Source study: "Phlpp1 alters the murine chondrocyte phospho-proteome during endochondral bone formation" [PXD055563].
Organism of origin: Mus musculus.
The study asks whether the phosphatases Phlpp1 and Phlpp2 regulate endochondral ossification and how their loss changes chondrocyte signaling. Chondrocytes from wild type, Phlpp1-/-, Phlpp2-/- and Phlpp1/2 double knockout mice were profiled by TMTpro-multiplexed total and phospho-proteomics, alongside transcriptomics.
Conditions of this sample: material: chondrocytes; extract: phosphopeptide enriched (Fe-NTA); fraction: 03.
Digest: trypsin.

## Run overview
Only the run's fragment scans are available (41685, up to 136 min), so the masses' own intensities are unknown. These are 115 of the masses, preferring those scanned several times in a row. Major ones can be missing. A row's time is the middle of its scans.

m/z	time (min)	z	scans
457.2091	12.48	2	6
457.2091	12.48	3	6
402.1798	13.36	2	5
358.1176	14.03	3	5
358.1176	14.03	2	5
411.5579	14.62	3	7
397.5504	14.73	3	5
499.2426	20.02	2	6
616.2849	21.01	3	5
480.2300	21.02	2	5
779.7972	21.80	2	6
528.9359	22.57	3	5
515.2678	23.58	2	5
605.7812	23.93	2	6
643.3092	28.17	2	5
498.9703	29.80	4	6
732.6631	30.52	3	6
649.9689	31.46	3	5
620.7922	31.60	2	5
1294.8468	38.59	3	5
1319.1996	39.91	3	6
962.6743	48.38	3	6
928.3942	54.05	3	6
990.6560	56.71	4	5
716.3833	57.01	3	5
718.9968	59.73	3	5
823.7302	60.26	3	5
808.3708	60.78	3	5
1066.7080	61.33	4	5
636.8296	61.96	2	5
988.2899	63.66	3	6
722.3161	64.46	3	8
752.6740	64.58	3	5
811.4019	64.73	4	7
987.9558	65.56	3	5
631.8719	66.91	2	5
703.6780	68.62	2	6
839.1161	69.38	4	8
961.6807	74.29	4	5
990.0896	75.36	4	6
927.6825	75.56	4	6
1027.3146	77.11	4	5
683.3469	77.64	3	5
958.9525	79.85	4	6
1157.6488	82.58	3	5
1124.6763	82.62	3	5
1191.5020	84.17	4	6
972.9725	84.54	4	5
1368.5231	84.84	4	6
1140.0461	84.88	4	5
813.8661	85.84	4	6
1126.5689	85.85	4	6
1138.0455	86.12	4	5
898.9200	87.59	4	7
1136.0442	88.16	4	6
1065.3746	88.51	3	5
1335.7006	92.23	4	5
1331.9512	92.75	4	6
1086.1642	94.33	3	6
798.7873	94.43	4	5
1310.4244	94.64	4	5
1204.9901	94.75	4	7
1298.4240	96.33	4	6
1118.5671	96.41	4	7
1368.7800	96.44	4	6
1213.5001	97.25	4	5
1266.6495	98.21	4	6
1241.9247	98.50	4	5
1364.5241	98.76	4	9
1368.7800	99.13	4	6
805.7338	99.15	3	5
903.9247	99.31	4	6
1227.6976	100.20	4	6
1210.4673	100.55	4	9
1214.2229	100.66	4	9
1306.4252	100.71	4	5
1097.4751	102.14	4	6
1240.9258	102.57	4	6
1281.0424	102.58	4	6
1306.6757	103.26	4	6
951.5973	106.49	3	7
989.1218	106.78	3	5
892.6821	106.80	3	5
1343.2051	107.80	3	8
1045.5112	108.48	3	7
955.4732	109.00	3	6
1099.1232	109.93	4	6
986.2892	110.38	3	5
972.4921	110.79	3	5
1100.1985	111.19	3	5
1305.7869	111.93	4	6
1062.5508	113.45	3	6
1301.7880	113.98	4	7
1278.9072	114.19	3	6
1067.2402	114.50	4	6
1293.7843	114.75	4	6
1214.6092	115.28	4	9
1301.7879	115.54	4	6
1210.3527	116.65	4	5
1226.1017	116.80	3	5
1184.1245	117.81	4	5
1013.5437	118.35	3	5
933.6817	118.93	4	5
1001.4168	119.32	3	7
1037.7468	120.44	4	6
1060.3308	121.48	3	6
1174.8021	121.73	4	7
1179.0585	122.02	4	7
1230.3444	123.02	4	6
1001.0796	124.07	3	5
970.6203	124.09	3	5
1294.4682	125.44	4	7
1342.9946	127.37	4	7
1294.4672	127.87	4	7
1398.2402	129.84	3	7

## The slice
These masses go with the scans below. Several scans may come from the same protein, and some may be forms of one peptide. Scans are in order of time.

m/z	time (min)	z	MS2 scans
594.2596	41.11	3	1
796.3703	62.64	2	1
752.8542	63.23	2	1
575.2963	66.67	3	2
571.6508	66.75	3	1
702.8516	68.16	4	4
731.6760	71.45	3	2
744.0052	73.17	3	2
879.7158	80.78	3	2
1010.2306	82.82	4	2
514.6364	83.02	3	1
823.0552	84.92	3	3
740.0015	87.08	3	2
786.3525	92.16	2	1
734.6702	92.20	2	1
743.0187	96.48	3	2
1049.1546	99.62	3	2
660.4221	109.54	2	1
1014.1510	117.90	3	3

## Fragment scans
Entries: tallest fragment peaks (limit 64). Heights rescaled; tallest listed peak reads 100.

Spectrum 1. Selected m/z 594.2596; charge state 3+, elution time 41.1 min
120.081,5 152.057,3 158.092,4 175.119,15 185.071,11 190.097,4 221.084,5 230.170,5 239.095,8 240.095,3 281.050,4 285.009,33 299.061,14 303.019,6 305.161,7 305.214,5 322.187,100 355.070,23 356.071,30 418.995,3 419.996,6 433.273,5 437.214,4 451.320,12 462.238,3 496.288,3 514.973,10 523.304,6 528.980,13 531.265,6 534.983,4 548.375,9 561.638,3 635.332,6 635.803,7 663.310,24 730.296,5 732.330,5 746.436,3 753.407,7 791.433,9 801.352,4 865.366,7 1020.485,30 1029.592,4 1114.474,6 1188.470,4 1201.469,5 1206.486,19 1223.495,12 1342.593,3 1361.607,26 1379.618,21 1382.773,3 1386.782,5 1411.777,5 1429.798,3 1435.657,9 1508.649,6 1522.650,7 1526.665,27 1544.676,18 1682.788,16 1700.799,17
Peak identities: imm. F (120.08); y1-NH3+ (158.09); y1+ (175.12); y2-NH3+ (305.16); cleaved tag (305.21); y2+ (322.19); b1+ (433.27); y3+ (437.21); b3+ (635.33); y5+ (663.31); b9++ (730.30); y6-H3PO4+ (732.33); b4+ (791.43); b6-H3PO4+ (1020.49); b9-H3PO4+ (1361.61)
Putative peptide: [+304.2071]-QSDRC[+57.0215]S[+79.9663]PEDFR (prob. 0.99)
Protein: RNA-binding protein 12B-B (Rbm12b2, Q66JV4)

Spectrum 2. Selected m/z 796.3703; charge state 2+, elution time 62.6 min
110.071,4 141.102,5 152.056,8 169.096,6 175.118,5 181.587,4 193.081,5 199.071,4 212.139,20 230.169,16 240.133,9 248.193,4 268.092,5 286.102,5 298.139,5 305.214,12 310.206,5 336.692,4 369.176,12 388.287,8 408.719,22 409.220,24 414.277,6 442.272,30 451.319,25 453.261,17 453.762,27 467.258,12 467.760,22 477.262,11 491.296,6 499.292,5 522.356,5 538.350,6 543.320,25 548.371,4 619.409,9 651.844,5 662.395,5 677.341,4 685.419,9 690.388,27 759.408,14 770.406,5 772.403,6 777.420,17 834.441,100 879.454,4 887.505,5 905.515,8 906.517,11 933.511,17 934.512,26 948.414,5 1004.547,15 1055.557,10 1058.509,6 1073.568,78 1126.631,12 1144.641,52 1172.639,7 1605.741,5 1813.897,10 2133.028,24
Peak identities: imm. H (110.07); y2+ (193.08); cleaved tag (305.21); a1+ (414.28); b1+ (442.27); b6++ (467.26); b2+ (543.32); a3+ (662.40); b3+ (690.39); b4-H2O+ (759.41); b4+ (777.42); b5+ (834.44); a6+ (905.52); b6+ (933.51); b7+ (1004.55); b8-H3PO4+ (1073.57); b9-H3PO4+ (1172.64)
Putative peptide: [+304.2071]-HTFSGVAS[+79.9663]VESS (prob. 0.70); or [+304.2071]-HTFSGVASVES[+79.9663]S (prob. 0.15); or [+304.2071]-HTFSGVASVESS[+79.9663] (prob. 0.10)
The site of the modification is ambiguous.
Protein: Alpha-2-HS-glycoprotein (AHSG, P12763, Bos taurus), a common contaminant

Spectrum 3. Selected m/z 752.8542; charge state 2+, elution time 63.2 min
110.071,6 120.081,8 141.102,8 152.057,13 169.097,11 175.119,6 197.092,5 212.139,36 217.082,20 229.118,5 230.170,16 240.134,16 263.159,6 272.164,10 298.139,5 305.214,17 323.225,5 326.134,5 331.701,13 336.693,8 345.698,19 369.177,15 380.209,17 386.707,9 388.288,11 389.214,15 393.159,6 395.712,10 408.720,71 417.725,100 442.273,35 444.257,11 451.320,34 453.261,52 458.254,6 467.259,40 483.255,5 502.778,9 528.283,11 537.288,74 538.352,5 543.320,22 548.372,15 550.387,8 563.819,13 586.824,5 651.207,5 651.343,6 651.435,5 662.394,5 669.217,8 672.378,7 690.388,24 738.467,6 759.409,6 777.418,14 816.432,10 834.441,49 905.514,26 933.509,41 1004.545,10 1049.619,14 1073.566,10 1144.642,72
Peak identities: imm. H (110.07); imm. F (120.08); y2-H2O+ (217.08); VE internal (229.12); cleaved tag (305.21); b5-H2O++ (408.72); b5++ (417.73); b1+ (442.27); b6-H2O++ (458.25); b6++ (467.26); b7++ (502.78); b8-H3PO4++ (537.29); b2+ (543.32); b9-H3PO4++ (586.82); b10-H3PO4++ (651.34); a3+ (662.39); b3-H2O+ (672.38); b3+ (690.39); b4-H2O+ (759.41); b4+ (777.42); b5-H2O+ (816.43); b5+ (834.44); a6+ (905.51); b6+ (933.51); b7+ (1004.55); b8-H3PO4+ (1073.57)
Putative peptide: [+304.2071]-HTFSGVAS[+79.9663]VES (prob. 0.99)
Protein: Alpha-2-HS-glycoprotein (AHSG, P12763, Bos taurus), a common contaminant

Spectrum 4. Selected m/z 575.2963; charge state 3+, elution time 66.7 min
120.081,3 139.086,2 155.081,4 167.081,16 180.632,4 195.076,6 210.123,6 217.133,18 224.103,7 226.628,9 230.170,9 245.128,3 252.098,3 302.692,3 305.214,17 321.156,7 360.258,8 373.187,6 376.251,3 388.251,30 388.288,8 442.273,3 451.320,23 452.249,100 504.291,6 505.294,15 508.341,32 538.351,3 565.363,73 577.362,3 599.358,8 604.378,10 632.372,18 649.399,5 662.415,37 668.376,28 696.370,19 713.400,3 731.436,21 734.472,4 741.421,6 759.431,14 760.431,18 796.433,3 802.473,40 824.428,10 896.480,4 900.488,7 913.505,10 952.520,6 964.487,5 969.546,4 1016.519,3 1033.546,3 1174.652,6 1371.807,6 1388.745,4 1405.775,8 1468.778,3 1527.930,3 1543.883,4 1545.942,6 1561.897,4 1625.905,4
Peak identities: imm. F (120.08); PG internal (155.08); PF-CO internal (217.13); PF internal (245.13); cleaved tag (305.21); PFQ internal (373.19); y1+ (451.32); b1+ (452.25); y2+ (508.34); y3+ (565.36); b3-CH4SO+ (632.37); y4+ (662.42); a3+ (668.38); b3+ (696.37); y5-H3PO4+ (731.44); b4-CH4SO+ (760.43); a4+ (796.43); y6-H3PO4+ (802.47); b4+ (824.43); b6-H3PO4+ (964.49); y9-H3PO4+ (1174.65)
Putative peptide: [+304.2071]-M[+15.9949]PFQAS[+79.9663]PGGK[+304.2071] (prob. 0.99)
Protein: Isoform B of Methyl-CpG-binding protein 2 (Mecp2, Q9Z2D6-2) (or a close relative)

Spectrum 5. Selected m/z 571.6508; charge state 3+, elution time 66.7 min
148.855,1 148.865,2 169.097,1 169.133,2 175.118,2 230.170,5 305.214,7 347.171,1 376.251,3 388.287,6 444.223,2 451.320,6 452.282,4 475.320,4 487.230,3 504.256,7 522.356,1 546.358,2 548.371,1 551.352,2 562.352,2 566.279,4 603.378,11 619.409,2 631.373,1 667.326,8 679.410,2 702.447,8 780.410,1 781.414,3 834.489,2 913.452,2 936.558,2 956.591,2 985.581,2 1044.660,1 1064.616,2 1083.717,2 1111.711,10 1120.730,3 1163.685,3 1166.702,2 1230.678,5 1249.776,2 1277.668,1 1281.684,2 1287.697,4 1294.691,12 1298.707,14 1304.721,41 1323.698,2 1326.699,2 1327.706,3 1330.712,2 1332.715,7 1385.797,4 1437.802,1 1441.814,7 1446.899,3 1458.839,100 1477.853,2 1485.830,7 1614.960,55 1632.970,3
Peak identities: y1+ (175.12); cleaved tag (305.21); b1+ (452.28); y4-H3PO4+ (504.26); b2+ (551.35); b3+ (679.41); y5-H3PO4+ (936.56); y6-H3PO4+ (1064.62); a4+ (1083.72); b4+ (1111.71); y7-H3PO4+ (1163.69)
Putative peptide: [+304.2071]-FVQK[+304.2071]PYS[+79.9663]R (prob. 0.90)
Protein: Ceramide transfer protein (Cert1, Q9EQG9)

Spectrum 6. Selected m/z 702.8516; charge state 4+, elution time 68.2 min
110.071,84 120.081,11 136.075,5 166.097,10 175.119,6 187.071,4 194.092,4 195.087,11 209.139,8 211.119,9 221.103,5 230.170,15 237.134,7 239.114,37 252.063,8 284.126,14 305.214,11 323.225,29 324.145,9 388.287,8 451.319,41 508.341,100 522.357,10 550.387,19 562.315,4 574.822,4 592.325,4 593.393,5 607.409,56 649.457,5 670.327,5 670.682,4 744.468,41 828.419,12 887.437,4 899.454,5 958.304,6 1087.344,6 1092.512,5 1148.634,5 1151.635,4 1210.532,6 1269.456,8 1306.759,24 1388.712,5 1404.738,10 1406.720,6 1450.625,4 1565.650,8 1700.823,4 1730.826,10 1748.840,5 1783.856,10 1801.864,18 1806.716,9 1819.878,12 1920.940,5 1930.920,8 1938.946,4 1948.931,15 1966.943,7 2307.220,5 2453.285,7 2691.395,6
Peak identities: imm. H (110.07); imm. F (120.08); GE internal (187.07); HV-CO internal (209.14); HV internal (237.13); cleaved tag (305.21); y1+ (451.32); y2+ (508.34); y8++ (574.82); y3+ (607.41); y4+ (744.47); y8+ (1148.63); b11-H3PO4+ (1388.71); b15-H3PO4+ (1748.84); b16-H3PO4+ (1819.88); b17-H3PO4+ (1966.94)
Putative peptide: [+304.2071]-HTFS[+79.9663]GVASVESSSGEAFHVGK[+304.2071] (prob. 0.20); or [+304.2071]-HTFSGVASVESSS[+79.9663]GEAFHVGK[+304.2071] (prob. 0.20); or [+304.2071]-HT[+79.9663]FSGVASVESSSGEAFHVGK[+304.2071] (prob. 0.20); or [+304.2071]-HTFSGVASVESS[+79.9663]SGEAFHVGK[+304.2071] (prob. 0.10)
The site of the modification is ambiguous.
Protein: Alpha-2-HS-glycoprotein (AHSG, P12763, Bos taurus), a common contaminant, if the peptide is right

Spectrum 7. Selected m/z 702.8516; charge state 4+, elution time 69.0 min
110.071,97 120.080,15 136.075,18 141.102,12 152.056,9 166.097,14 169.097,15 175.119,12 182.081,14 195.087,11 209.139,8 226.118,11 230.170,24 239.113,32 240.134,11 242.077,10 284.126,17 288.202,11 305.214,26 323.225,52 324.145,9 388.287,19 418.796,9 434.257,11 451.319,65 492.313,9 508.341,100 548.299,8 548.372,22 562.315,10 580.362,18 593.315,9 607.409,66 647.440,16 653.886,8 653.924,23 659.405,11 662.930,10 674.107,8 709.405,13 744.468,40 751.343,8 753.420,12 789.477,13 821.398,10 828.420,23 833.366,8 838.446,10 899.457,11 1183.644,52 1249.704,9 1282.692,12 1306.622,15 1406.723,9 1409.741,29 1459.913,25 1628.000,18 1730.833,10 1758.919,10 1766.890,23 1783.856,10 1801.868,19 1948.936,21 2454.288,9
Peak identities: imm. H (110.07); imm. F (120.08); cleaved tag (305.21); y1+ (451.32); y2+ (508.34); y3+ (607.41); y4+ (744.47); y11+ (1409.74)
Putative peptide: [+304.2071]-HTFS[+79.9663]GVASVESSSGEAFHVGK[+304.2071] (prob. 0.25); or [+304.2071]-HT[+79.9663]FSGVASVESSSGEAFHVGK[+304.2071] (prob. 0.20); or [+304.2071]-HTFSGVAS[+79.9663]VESSSGEAFHVGK[+304.2071] (prob. 0.15); or [+304.2071]-HTFSGVASVESSS[+79.9663]GEAFHVGK[+304.2071] (prob. 0.10)
The site of the modification is ambiguous.
Protein: Alpha-2-HS-glycoprotein (AHSG, P12763, Bos taurus), a common contaminant, if the peptide is right

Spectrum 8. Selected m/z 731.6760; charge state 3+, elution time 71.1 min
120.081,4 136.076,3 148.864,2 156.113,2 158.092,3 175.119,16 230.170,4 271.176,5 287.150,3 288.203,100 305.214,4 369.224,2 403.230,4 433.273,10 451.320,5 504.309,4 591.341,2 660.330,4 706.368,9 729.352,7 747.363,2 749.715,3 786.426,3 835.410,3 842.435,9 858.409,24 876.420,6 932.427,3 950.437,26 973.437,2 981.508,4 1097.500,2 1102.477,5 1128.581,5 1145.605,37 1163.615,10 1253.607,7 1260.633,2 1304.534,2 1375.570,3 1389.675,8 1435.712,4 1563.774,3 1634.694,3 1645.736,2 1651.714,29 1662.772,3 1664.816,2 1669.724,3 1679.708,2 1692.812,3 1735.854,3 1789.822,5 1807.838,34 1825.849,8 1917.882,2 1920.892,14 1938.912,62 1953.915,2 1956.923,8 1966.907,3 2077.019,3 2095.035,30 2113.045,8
Peak identities: imm. F (120.08); y1-NH3+ (158.09); y1+ (175.12); y2-NH3+ (271.18); y2+ (288.20); cleaved tag (305.21); y3+ (403.23); b1+ (433.27); b2+ (504.31); b3+ (591.34); y5+ (660.33); b4+ (706.37); y6-H3PO4+ (729.35); b5+ (835.41); y7-H3PO4+ (842.44); b6-H2O+ (932.43); b6+ (950.44); b7+ (1097.50); y9-H3PO4+ (1145.61); b8+ (1253.61); y10-H3PO4+ (1260.63); y11-H3PO4+ (1389.68); b10-H3PO4+ (1435.71); b11-H3PO4+ (1563.77); y14-H3PO4+ (1662.77); b12-H3PO4+ (1692.81); b13-H3PO4+ (1807.84)
Putative peptide: [+304.2071]-QASDEDFRIS[+79.9663]QEDLR (prob. 0.99)
Protein: RNA-binding protein 12B-B (Rbm12b2, Q66JV4)

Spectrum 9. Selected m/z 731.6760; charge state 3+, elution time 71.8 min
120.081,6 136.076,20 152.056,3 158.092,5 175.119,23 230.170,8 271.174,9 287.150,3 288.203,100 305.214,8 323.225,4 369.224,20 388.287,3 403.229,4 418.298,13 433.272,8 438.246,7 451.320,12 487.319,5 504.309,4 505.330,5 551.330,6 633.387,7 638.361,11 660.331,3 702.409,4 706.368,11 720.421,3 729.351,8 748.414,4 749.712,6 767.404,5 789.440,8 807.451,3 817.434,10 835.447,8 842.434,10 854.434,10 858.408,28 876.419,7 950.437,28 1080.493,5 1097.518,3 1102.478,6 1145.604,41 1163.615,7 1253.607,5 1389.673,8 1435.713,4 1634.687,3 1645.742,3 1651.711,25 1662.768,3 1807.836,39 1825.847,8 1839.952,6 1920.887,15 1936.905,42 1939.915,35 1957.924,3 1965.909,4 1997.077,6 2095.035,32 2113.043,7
The same precursor as scan 8. The peaks in common include scan 8's b2+, b4+, b6+, b8+, y1+, y2+, y3+ and y5+.
Peak identities: imm. F (120.08); y1-NH3+ (158.09); y1+ (175.12); y2-NH3+ (271.17); y2+ (288.20); cleaved tag (305.21); y3+ (403.23); b1+ (433.27); b2+ (504.31); y5+ (660.33); b4+ (706.37); y6-H3PO4+ (729.35); y7-H3PO4+ (842.43); b6+ (950.44); y9-H3PO4+ (1145.60); b8+ (1253.61); y11-H3PO4+ (1389.67); b10-H3PO4+ (1435.71); y14-H3PO4+ (1662.77); b13-H3PO4+ (1807.84)
Putative peptide: [+304.2071]-QASDEDFRIS[+79.9663]QEDLR (prob. 0.99)
Protein: RNA-binding protein 12B-B (Rbm12b2, Q66JV4)

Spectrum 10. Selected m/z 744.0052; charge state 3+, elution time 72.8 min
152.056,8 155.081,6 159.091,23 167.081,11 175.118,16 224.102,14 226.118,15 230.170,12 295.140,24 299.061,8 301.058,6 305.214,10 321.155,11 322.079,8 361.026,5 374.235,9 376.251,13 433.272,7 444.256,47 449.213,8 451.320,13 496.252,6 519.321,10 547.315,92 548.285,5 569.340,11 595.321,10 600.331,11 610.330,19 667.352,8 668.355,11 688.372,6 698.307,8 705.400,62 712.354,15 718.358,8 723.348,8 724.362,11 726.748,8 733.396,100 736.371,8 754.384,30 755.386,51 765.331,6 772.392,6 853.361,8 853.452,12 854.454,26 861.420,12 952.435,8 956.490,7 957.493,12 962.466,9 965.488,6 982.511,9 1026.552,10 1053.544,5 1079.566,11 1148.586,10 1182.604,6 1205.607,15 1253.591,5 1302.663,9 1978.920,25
Peak identities: imm. W (159.09); y1+ (175.12); cleaved tag (305.21); PGS[+79.9663] internal (322.08); b1+ (376.25); b2+ (433.27); y4+ (444.26); a3+ (519.32); b3+ (547.32); y6-H3PO4+ (610.33); y7-H3PO4+ (667.35); a4+ (705.40); b4+ (733.40); y8-H3PO4+ (754.38); y7+ (765.33); y9-H3PO4+ (853.45); b7-H3PO4+ (956.49); b8-H3PO4+ (1053.54)
Putative peptide: [+304.2071]-AGNWPGS[+79.9663]PQVSGPS[+79.9663]PATR (prob. 0.99)
Protein: Mediator of RNA polymerase II transcription subunit 14 (Med14, A2ABV5)

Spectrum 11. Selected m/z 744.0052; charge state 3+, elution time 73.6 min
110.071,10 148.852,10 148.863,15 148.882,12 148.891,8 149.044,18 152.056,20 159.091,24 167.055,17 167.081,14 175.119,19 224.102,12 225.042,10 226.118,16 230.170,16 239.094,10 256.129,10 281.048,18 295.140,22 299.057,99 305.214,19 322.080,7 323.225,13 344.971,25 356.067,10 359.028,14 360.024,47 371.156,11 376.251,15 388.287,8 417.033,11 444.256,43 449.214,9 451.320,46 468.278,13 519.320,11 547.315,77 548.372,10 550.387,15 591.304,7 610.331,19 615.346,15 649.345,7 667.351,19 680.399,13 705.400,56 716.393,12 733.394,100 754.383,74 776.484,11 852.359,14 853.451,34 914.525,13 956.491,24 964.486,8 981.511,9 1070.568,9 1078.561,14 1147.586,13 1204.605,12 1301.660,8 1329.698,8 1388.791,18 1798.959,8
Same precursor as scan 10. Recurring here: that scan's b1+, b3+, b4+, y1+ and y4+.
Peak identities: imm. W (159.09); y1+ (175.12); cleaved tag (305.21); PGS[+79.9663] internal (322.08); b1+ (376.25); y4+ (444.26); a3+ (519.32); b3+ (547.32); y6-H3PO4+ (610.33); y7-H3PO4+ (667.35); a4+ (705.40); b4+ (733.39); y8-H3PO4+ (754.38); y8+ (852.36); y9-H3PO4+ (853.45); b7-H3PO4+ (956.49); y10-H3PO4+ (981.51); y11-H3PO4+ (1078.56)
Putative peptide: [+304.2071]-AGNWPGS[+79.9663]PQVSGPS[+79.9663]PATR (prob. 0.99)
Protein: Mediator of RNA polymerase II transcription subunit 14 (Med14, A2ABV5)

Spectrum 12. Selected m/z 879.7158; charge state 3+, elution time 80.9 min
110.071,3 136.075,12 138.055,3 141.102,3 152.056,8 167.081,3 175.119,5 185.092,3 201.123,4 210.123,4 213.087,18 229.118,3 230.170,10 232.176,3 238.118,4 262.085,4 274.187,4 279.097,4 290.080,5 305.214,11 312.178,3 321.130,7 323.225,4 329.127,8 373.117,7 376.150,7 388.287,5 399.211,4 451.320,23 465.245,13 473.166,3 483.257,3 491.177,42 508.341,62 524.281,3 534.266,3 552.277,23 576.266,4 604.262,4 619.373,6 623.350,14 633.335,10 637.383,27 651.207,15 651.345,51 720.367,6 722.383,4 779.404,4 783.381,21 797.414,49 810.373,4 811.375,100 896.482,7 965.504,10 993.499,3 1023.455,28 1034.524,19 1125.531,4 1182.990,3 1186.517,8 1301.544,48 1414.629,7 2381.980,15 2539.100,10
Peak identities: imm. Y (136.08); PD-CO internal (185.09); DL-CO internal (201.12); PD internal (213.09); DL internal (229.12); C[+57.0215]E-CO internal (262.09); DY internal (279.10); C[+57.0215]E internal (290.08); cleaved tag (305.21); C[+57.0215]PD internal (373.12); PDY internal (376.15); y4++ (399.21); y1+ (451.32); b1+ (465.25); y6-H3PO4++ (483.26); PDYD internal (491.18); y2+ (508.34); a2+ (524.28); b2-H2O+ (534.27); b2+ (552.28); PDYDL internal (604.26); y3-H2O+ (619.37); a3+ (623.35); b3-H2O+ (633.34); y3+ (637.38); b3+ (651.35); y4-H2O+ (779.40); a4+ (783.38); y4+ (797.41); b4+ (811.38); y5+ (896.48); y6-H3PO4+ (965.50); b6+ (1023.46); y7-H3PO4+ (1125.53); b7+ (1186.52); b8+ (1301.54); b9+ (1414.63)
Putative peptide: [+304.2071]-C[+57.0215]SVC[+57.0215]PDYDLC[+57.0215]S[+79.9663]VC[+57.0215]EGK[+304.2071] (prob. 0.99)
Protein: Sequestosome-1 (Sqstm1, Q64337)

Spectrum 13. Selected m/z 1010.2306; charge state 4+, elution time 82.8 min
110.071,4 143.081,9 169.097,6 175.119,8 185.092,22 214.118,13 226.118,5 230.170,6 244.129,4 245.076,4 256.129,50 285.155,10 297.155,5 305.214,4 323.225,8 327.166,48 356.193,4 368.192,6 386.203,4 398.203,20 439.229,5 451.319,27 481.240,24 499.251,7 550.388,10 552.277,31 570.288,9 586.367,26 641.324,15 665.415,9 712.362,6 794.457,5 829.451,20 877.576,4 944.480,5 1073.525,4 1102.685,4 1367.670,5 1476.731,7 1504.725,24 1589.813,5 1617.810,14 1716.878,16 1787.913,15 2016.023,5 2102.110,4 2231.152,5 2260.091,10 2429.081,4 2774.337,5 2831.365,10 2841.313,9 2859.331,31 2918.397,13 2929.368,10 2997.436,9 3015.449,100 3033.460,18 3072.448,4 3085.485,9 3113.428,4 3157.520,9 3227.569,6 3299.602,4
Peak identities: AA internal (143.08); AP internal (169.10); y1+ (175.12); b2+ (185.09); AAA internal (214.12); AAT-H2O internal (226.12); AAT internal (244.13); ED internal (245.08); b3+ (256.13); AAAA internal (285.16); cleaved tag (305.21); b4+ (327.17); b5+ (398.20); b6-H2O+ (481.24); b6+ (499.25); b7-H2O+ (552.28); b7+ (570.29); y5+ (586.37); b8+ (641.32); b9+ (712.36); y7+ (829.45); y8+ (944.48); y9+ (1073.53); y15-H3PO4+ (2102.11); y16-H3PO4+ (2231.15); y23-H3PO4+ (2774.34); y24-H3PO4+ (2831.37); y25-H3PO4+ (2918.40); y24+ (2929.37); y26-H3PO4+ (3015.45); y26+ (3113.43); y28-H3PO4+ (3157.52); y30-H3PO4+ (3299.60)
Putative peptide: [+42.0106]-AAAAATAAAAAAPSGGGGGGEEERLEEK[+304.2071]S[+79.9663]EDQDLQGLR (prob. 0.80); or [+42.0106]-AAAAATAAAAAAPS[+79.9663]GGGGGGEEERLEEK[+304.2071]SEDQDLQGLR (prob. 0.20)
The site of the modification is ambiguous.
Protein: Isoform B of Methyl-CpG-binding protein 2 (Mecp2, Q9Z2D6-2) (or a close relative)

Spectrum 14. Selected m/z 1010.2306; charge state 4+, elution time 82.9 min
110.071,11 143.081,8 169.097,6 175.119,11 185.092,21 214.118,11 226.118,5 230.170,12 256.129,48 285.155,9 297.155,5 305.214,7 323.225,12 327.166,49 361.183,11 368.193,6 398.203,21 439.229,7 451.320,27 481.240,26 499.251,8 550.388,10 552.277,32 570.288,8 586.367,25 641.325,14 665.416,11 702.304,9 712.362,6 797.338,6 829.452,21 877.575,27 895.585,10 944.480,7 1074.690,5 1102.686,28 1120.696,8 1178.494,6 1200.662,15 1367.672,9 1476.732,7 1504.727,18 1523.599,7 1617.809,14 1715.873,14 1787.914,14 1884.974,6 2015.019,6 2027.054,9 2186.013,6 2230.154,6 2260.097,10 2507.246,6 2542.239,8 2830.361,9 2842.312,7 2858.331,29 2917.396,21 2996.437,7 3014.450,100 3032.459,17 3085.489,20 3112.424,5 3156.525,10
Peak identities: y1+ (175.12); b2+ (185.09); AAA internal (214.12); b3+ (256.13); AAAA internal (285.16); cleaved tag (305.21); b4+ (327.17); b5+ (398.20); b6-H2O+ (481.24); b6+ (499.25); b7-H2O+ (552.28); b7+ (570.29); y5+ (586.37); b8+ (641.33); b9+ (712.36); y7+ (829.45); y8+ (944.48); y18+ (2507.25); b30-H3PO4+ (2996.44)
Putative peptide: [+42.0106]-AAAAATAAAAAAPS[+79.9663]GGGGGGEEERLEEK[+304.2071]SEDQDLQGLR (prob. 0.60); or [+42.0106]-AAAAATAAAAAAPSGGGGGGEEERLEEK[+304.2071]S[+79.9663]EDQDLQGLR (prob. 0.25)
The site of the modification is ambiguous.
Protein: Isoform B of Methyl-CpG-binding protein 2 (Mecp2, Q9Z2D6-2) (or a close relative)

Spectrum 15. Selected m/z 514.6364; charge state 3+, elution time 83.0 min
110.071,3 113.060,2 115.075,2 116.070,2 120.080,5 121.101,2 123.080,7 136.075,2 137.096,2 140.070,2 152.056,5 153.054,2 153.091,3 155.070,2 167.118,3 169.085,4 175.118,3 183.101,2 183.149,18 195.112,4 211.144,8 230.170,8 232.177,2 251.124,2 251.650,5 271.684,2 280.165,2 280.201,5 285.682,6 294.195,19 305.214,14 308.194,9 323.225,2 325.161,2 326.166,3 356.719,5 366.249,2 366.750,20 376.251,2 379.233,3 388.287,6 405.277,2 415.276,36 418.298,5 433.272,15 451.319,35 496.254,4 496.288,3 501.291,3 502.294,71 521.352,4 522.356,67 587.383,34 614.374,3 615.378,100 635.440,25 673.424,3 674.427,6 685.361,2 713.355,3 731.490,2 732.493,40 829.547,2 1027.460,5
Peak identities: PP-CO internal (167.12); LP-CO internal (183.15); PP internal (195.11); LP internal (211.14); cleaved tag (305.21); LPP internal (308.19); y4++ (366.75); PPLA internal (379.23); a1+ (405.28); y5++ (415.28); b1+ (433.27); y1+ (451.32); b2-H3PO4+ (502.29); y2+ (522.36); b3-H3PO4+ (615.38); y3+ (635.44); a3+ (685.36); b3+ (713.36); y4+ (732.49); y5+ (829.55)
Putative peptide: [+304.2071]-QS[+79.9663]LPPLAK[+304.2071] (prob. 0.99)
Protein: Ras association domain-containing protein 8 (Rassf8, Q8CJ96)

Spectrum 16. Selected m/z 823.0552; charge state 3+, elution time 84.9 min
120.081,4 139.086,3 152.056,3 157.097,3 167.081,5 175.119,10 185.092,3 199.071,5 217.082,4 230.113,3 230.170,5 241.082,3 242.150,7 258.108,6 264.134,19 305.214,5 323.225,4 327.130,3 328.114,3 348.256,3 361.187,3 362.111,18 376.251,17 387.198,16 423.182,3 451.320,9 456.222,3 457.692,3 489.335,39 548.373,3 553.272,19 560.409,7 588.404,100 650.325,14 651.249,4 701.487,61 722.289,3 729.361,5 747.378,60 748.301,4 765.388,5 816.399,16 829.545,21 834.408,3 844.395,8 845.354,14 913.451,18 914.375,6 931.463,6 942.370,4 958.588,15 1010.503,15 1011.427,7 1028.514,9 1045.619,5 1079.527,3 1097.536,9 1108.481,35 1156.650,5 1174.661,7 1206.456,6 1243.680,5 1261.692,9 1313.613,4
Peak identities: SP-CO internal (157.10); SP-H2O internal (167.08); y1+ (175.12); SP internal (185.09); ES-H2O internal (199.07); ES internal (217.08); QE-CO internal (230.11); IQ internal (242.15); QE internal (258.11); cleaved tag (305.21); a1+ (348.26); PPS[+79.9663] internal (362.11); b1+ (376.25); y3+ (387.20); y7++ (423.18); y4-H3PO4+ (456.22); y8-H3PO4++ (457.69); b2+ (489.34); y5-H3PO4+ (553.27); a3+ (560.41); b3+ (588.40); y6-H3PO4+ (650.33); y5+ (651.25); b4+ (701.49); y7-H3PO4+ (747.38); y6+ (748.30); b5+ (829.55); y7+ (845.35); y8-H3PO4+ (914.38); b6+ (958.59); y9-H3PO4+ (1011.43); b7+ (1045.62); y10-H3PO4+ (1108.48); b8-H2O+ (1156.65); b8+ (1174.66); y10+ (1206.46); b9-H2O+ (1243.68); b9+ (1261.69)
Putative peptide: [+304.2071]-ALVIQESESPPS[+79.9663]PPPS[+79.9663]PDR (prob. 0.95)
Protein: Euchromatic histone lysine N-methyltransferase 2 (Ehmt2, A2CG77)

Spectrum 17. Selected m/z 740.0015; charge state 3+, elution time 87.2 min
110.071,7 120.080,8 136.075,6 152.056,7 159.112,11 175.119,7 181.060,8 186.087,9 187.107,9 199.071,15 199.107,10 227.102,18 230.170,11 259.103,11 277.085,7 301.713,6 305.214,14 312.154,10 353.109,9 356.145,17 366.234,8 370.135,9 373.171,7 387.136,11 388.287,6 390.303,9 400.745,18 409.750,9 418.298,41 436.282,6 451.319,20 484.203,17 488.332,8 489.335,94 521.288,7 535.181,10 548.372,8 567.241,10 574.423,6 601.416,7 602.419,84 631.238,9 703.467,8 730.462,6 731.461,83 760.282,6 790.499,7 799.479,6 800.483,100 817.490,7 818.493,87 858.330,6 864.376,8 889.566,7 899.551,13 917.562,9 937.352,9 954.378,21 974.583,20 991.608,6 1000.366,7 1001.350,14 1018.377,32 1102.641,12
Peak identities: SV-CO internal (159.11); GQ internal (186.09); SV internal (187.11); PE-CO internal (199.11); PE internal (227.10); y3-H3PO4+ (259.10); M[+15.9949]E internal (277.09); cleaved tag (305.21); PEE internal (356.15); ESVG internal (373.17); a1+ (390.30); b1+ (418.30); QPEE internal (484.20); b2+ (489.34); y5-H3PO4+ (535.18); a3+ (574.42); b3+ (602.42); PEEQM[+15.9949] internal (631.24); a4+ (703.47); b4+ (731.46); PEEQM[+15.9949]E internal (760.28); a5+ (790.50); b5-H2O+ (800.48); b5+ (818.49); a6+ (889.57); b6-H2O+ (899.55); b6+ (917.56); b7+ (974.58); y9-H3PO4+ (1018.38); b8+ (1102.64)
Putative peptide: [+304.2071]-IALESVGQPEEQM[+15.9949]ES[+79.9663]GN (prob. 0.98)
Protein: Sequestosome-1 (Sqstm1, Q64337)

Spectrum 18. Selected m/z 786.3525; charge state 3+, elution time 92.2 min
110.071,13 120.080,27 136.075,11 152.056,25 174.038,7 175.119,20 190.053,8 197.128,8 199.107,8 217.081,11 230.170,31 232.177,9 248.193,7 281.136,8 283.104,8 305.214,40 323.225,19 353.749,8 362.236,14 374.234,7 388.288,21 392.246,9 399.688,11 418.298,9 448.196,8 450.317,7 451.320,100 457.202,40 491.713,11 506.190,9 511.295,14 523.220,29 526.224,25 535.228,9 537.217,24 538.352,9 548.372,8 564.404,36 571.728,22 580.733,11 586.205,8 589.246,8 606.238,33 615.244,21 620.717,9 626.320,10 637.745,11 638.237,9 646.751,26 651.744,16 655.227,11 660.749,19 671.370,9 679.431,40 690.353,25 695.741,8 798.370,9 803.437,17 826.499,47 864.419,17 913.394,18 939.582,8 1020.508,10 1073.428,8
Peak identities: imm. H (110.07); imm. F (120.08); cleaved tag (305.21); b5-H3PO4++ (399.69); y1+ (451.32); b6-H3PO4++ (457.20); b6++ (506.19); b2-H3PO4+ (511.30); b7-H3PO4++ (537.22); y2+ (564.40); b8-H3PO4++ (580.73); b7++ (586.21); b8-H2O++ (620.72); b3-H3PO4+ (626.32); b9-H3PO4++ (660.75); y3+ (679.43); b5-H3PO4+ (798.37); y4+ (826.50); b6-H3PO4+ (913.39); y5+ (939.58); b7-H3PO4+ (1073.43)
Putative peptide: [+304.2071]-S[+79.9663]HDGDDC[+57.0215]SC[+57.0215]LFDLK[+304.2071] (prob. 0.99)
Protein: RNA-binding protein 12B-B (Rbm12b2, Q66JV4) (or a close relative)

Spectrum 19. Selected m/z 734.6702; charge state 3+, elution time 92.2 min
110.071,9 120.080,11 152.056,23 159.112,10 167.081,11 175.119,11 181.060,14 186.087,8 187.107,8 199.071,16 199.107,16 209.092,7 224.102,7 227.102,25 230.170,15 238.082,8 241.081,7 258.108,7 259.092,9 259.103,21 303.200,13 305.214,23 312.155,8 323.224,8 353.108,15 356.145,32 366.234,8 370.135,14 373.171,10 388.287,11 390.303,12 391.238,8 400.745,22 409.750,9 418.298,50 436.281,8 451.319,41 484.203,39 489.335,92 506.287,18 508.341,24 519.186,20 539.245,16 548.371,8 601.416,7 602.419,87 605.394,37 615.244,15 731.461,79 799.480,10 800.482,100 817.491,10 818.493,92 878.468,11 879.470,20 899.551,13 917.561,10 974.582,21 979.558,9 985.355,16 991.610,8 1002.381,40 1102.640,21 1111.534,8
Against scan 17, this peptide measures about 15.99 Da lighter. Shared peaks include scan 17's b1+, b2+, b3+, b4+, b5+, b6+, b7+ and b8+.
Peak identities: SV-CO internal (159.11); GQ internal (186.09); SV internal (187.11); PE-CO internal (199.11); PE-H2O internal (209.09); PE internal (227.10); EE-H2O internal (241.08); EQ internal (258.11); EE internal (259.09); y3-H3PO4+ (259.10); cleaved tag (305.21); PEE internal (356.15); ESVG internal (373.17); a1+ (390.30); b1+ (418.30); QPEE internal (484.20); b2+ (489.34); y5-H3PO4+ (519.19); b3+ (602.42); PEEQM internal (615.24); b4+ (731.46); b5-H2O+ (800.48); b5+ (818.49); b6-H2O+ (899.55); b6+ (917.56); b7+ (974.58); y9-H3PO4+ (1002.38); b8+ (1102.64)
Putative peptide: [+304.2071]-IALESVGQPEEQMES[+79.9663]GN (prob. 0.99)
Protein: Sequestosome-1 (Sqstm1, Q64337)

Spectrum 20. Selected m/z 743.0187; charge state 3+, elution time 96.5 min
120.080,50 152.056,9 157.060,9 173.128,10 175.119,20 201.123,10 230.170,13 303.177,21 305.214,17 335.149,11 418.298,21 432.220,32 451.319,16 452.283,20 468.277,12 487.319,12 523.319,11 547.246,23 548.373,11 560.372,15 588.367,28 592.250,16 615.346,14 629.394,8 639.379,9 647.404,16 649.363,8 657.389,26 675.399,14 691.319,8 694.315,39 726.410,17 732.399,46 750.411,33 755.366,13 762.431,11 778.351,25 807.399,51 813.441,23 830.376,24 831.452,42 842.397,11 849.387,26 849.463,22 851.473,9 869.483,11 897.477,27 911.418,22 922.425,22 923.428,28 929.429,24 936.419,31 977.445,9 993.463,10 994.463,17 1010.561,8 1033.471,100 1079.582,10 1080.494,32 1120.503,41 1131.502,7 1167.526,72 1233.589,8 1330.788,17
Peak identities: imm. F (120.08); y1+ (175.12); y2+ (303.18); cleaved tag (305.21); b1+ (418.30); y3+ (432.22); b2-H3PO4+ (487.32); y4+ (547.25); b3-H3PO4+ (588.37); b4-H3PO4+ (675.40); y5+ (694.32); b4-H2O+ (755.37); b5-H3PO4+ (762.43); y6+ (807.40); b5-H2O+ (842.40); b6-H3PO4+ (849.46); y7+ (922.43); b6-H2O+ (929.43); y8+ (993.46); y9+ (1080.49); y10+ (1167.53)
Putative peptide: [+304.2071]-LS[+79.9663]TSSSISSADLFDEQR (prob. 0.85); or [+304.2071]-LST[+79.9663]SSSISSADLFDEQR (prob. 0.05)
The site of the modification is ambiguous.
Protein: ADP-ribosylation factor GTPase-activating protein 3 (Arfgap3, Q9D8S3)

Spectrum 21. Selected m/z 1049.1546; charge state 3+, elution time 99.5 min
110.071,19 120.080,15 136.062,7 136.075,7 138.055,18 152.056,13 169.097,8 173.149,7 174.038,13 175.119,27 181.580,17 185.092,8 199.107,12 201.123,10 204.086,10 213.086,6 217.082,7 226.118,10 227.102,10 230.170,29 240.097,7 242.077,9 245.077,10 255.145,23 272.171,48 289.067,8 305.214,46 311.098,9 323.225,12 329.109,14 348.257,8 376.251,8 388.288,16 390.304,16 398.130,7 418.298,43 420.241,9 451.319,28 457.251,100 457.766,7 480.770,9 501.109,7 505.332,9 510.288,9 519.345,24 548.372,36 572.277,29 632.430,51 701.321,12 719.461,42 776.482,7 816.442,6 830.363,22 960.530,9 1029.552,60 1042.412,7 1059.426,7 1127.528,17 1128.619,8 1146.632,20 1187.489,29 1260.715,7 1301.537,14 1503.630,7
Peak identities: y1+ (175.12); LS internal (201.12); DT internal (217.08); QP internal (226.12); DE internal (245.08); y2-NH3+ (255.15); y2+ (272.17); cleaved tag (305.21); a1+ (390.30); b1+ (418.30); y4+ (457.25); b2+ (519.35); y5+ (572.28); b3+ (632.43); y6+ (701.32); b4+ (719.46); b5+ (776.48); y7+ (830.36); b7-H3PO4+ (960.53); y9-NH3+ (1042.41); y9+ (1059.43); b8-H2O+ (1127.53); b9-H3PO4+ (1146.63); y11+ (1187.49); y12+ (1301.54); y14+ (1503.63)
Putative peptide: [+304.2071]-LTLSGS[+79.9663]DSVILGDTTNGANDEEDGQPR (prob. 0.98)
Protein: Serine incorporator 3 (Serinc3, Q9QZI9)

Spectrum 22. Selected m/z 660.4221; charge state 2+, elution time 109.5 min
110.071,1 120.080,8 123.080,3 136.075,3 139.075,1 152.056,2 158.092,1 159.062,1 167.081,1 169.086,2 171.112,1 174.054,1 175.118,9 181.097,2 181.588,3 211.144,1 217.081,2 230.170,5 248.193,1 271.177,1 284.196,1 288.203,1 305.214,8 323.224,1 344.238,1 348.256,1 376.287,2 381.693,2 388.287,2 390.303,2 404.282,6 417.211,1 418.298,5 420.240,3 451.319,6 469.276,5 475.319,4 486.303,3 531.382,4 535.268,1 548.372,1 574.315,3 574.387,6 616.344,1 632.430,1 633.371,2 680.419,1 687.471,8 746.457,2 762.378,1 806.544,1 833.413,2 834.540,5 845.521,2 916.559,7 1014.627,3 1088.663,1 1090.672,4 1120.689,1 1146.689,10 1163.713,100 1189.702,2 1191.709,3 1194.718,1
Peak identities: imm. F (120.08); y1-NH3+ (158.09); y1+ (175.12); y2-NH3+ (271.18); AVL internal (284.20); y2+ (288.20); cleaved tag (305.21); a1+ (376.29); b1+ (404.28); y4-NH3+ (469.28); b2+ (475.32); y4+ (486.30); b3+ (574.39); y5-NH3+ (616.34); y5+ (633.37); b4+ (687.47); y6+ (746.46); a5+ (806.54); b5+ (834.54); y7+ (845.52); y8+ (916.56); b7-H2O+ (1014.63)
Putative peptide: [+304.2071]-VAVLFPTLR (prob. 0.99)
Protein: Sequestosome-1 (Sqstm1, Q64337)

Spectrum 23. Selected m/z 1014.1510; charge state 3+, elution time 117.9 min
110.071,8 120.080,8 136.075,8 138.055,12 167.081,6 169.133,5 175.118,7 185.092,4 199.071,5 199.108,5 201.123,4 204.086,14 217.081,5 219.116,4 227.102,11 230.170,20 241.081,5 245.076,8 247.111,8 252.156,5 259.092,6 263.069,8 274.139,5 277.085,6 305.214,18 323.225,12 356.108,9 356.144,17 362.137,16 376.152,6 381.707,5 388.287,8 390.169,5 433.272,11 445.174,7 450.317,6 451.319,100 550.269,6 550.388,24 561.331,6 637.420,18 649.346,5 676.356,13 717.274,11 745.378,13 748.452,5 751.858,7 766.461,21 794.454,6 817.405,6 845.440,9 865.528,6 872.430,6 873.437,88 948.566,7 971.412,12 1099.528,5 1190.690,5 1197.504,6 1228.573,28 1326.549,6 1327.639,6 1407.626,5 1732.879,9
Peak identities: ES-H2O internal (199.07); PE-CO internal (199.11); ES internal (217.08); VM[+15.9949]-CO internal (219.12); PE internal (227.10); EE-H2O internal (241.08); VM[+15.9949] internal (247.11); EE internal (259.09); M[+15.9949]D internal (263.07); EM[+15.9949] internal (277.09); cleaved tag (305.21); PEE internal (356.14); VM[+15.9949]D internal (362.14); EVM[+15.9949] internal (376.15); LEM[+15.9949] internal (390.17); b1+ (433.27); y1+ (451.32); y2+ (550.39); b2+ (561.33); y3+ (637.42); b3+ (676.36); PEEVM[+15.9949]D internal (717.27); b4-H3PO4+ (745.38); y4-H2O+ (748.45); y4+ (766.46); y5+ (865.53); b5-H3PO4+ (873.44); y6-CH4SO+ (948.57); b5+ (971.41); y8-CH4SO+ (1190.69); b7+ (1197.50); b8-H3PO4+ (1228.57); b8+ (1326.55); b9-H3PO4+ (1327.64)
Putative peptide: [+304.2071]-QQDS[+79.9663]QPEEVM[+15.9949]DVLEM[+15.9949]VESVK[+304.2071] (prob. 0.99)
Protein: Pinin (Pnn, O35691)

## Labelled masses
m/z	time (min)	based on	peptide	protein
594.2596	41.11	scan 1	[+304.2071]-QSDRC[+57.0215]S[+79.9663]PEDFR	Rbm12b2
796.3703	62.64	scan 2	[+304.2071]-HTFSGVAS[+79.9663]VESS (site uncertain)	AHSG of Bos taurus, a contaminant
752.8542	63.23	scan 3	[+304.2071]-HTFSGVAS[+79.9663]VES	AHSG of Bos taurus, a contaminant
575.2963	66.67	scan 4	[+304.2071]-M[+15.9949]PFQAS[+79.9663]PGGK[+304.2071]	Mecp2 (or a close relative)
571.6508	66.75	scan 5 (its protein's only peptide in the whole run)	[+304.2071]-FVQK[+304.2071]PYS[+79.9663]R	Cert1 (rests on one peptide)
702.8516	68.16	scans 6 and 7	[+304.2071]-HTFS[+79.9663]GVASVESSSGEAFHVGK[+304.2071] (only a guess)	AHSG of Bos taurus, a contaminant, if the peptide is right
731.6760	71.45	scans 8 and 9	[+304.2071]-QASDEDFRIS[+79.9663]QEDLR	Rbm12b2
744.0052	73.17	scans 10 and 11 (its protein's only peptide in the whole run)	[+304.2071]-AGNWPGS[+79.9663]PQVSGPS[+79.9663]PATR	Med14 (rests on one peptide)
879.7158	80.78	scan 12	[+304.2071]-C[+57.0215]SVC[+57.0215]PDYDLC[+57.0215]S[+79.9663]VC[+57.0215]EGK[+304.2071]	Sqstm1
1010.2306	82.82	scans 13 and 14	[+42.0106]-AAAAATAAAAAAPSGGGGGGEEERLEEK[+304.2071]S[+79.9663]EDQDLQGLR (site uncertain)	Mecp2 (or a close relative)
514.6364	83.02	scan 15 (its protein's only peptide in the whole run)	[+304.2071]-QS[+79.9663]LPPLAK[+304.2071]	Rassf8 (rests on one peptide)
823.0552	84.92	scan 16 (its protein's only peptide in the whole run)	[+304.2071]-ALVIQESESPPS[+79.9663]PPPS[+79.9663]PDR	Ehmt2 (rests on one peptide)
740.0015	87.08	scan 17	[+304.2071]-IALESVGQPEEQM[+15.9949]ES[+79.9663]GN	Sqstm1
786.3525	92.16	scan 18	[+304.2071]-S[+79.9663]HDGDDC[+57.0215]SC[+57.0215]LFDLK[+304.2071]	Rbm12b2 (or a close relative)
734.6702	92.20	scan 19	[+304.2071]-IALESVGQPEEQMES[+79.9663]GN	Sqstm1
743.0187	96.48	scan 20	[+304.2071]-LS[+79.9663]TSSSISSADLFDEQR (site uncertain)	Arfgap3
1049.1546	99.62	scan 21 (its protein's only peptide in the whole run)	[+304.2071]-LTLSGS[+79.9663]DSVILGDTTNGANDEEDGQPR	Serinc3 (rests on one peptide)
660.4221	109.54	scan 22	[+304.2071]-VAVLFPTLR	Sqstm1
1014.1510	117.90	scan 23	[+304.2071]-QQDS[+79.9663]QPEEVM[+15.9949]DVLEM[+15.9949]VESVK[+304.2071]	Pnn

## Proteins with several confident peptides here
- Scans 1, 8, 9 and 18: 3 peptides of RNA-binding protein 12B-B (Rbm12b2, Q66JV4). These scans cover residues 502-515, 550-560 and 656-670 of its 834 residues. 1 of the peptides could also come from a close relative.
- Scans 2 and 3: 2 peptides of Alpha-2-HS-glycoprotein (AHSG, P12763, Bos taurus), a common contaminant. These scans cover residues 313-324 of its 359 residues. Scans 6 and 7 may belong here too.
- Scans 4, 13 and 14: 2 peptides of Isoform B of Methyl-CpG-binding protein 2 (Mecp2, Q9Z2D6-2). These scans cover residues 2-39 and 241-250 of its 501 residues. Each could also come from a close relative.
- Scans 12, 17, 19 and 22: 3 peptides of Sequestosome-1 (Sqstm1, Q64337). These scans cover residues 51-59, 142-157 and 316-332 of its 442 residues.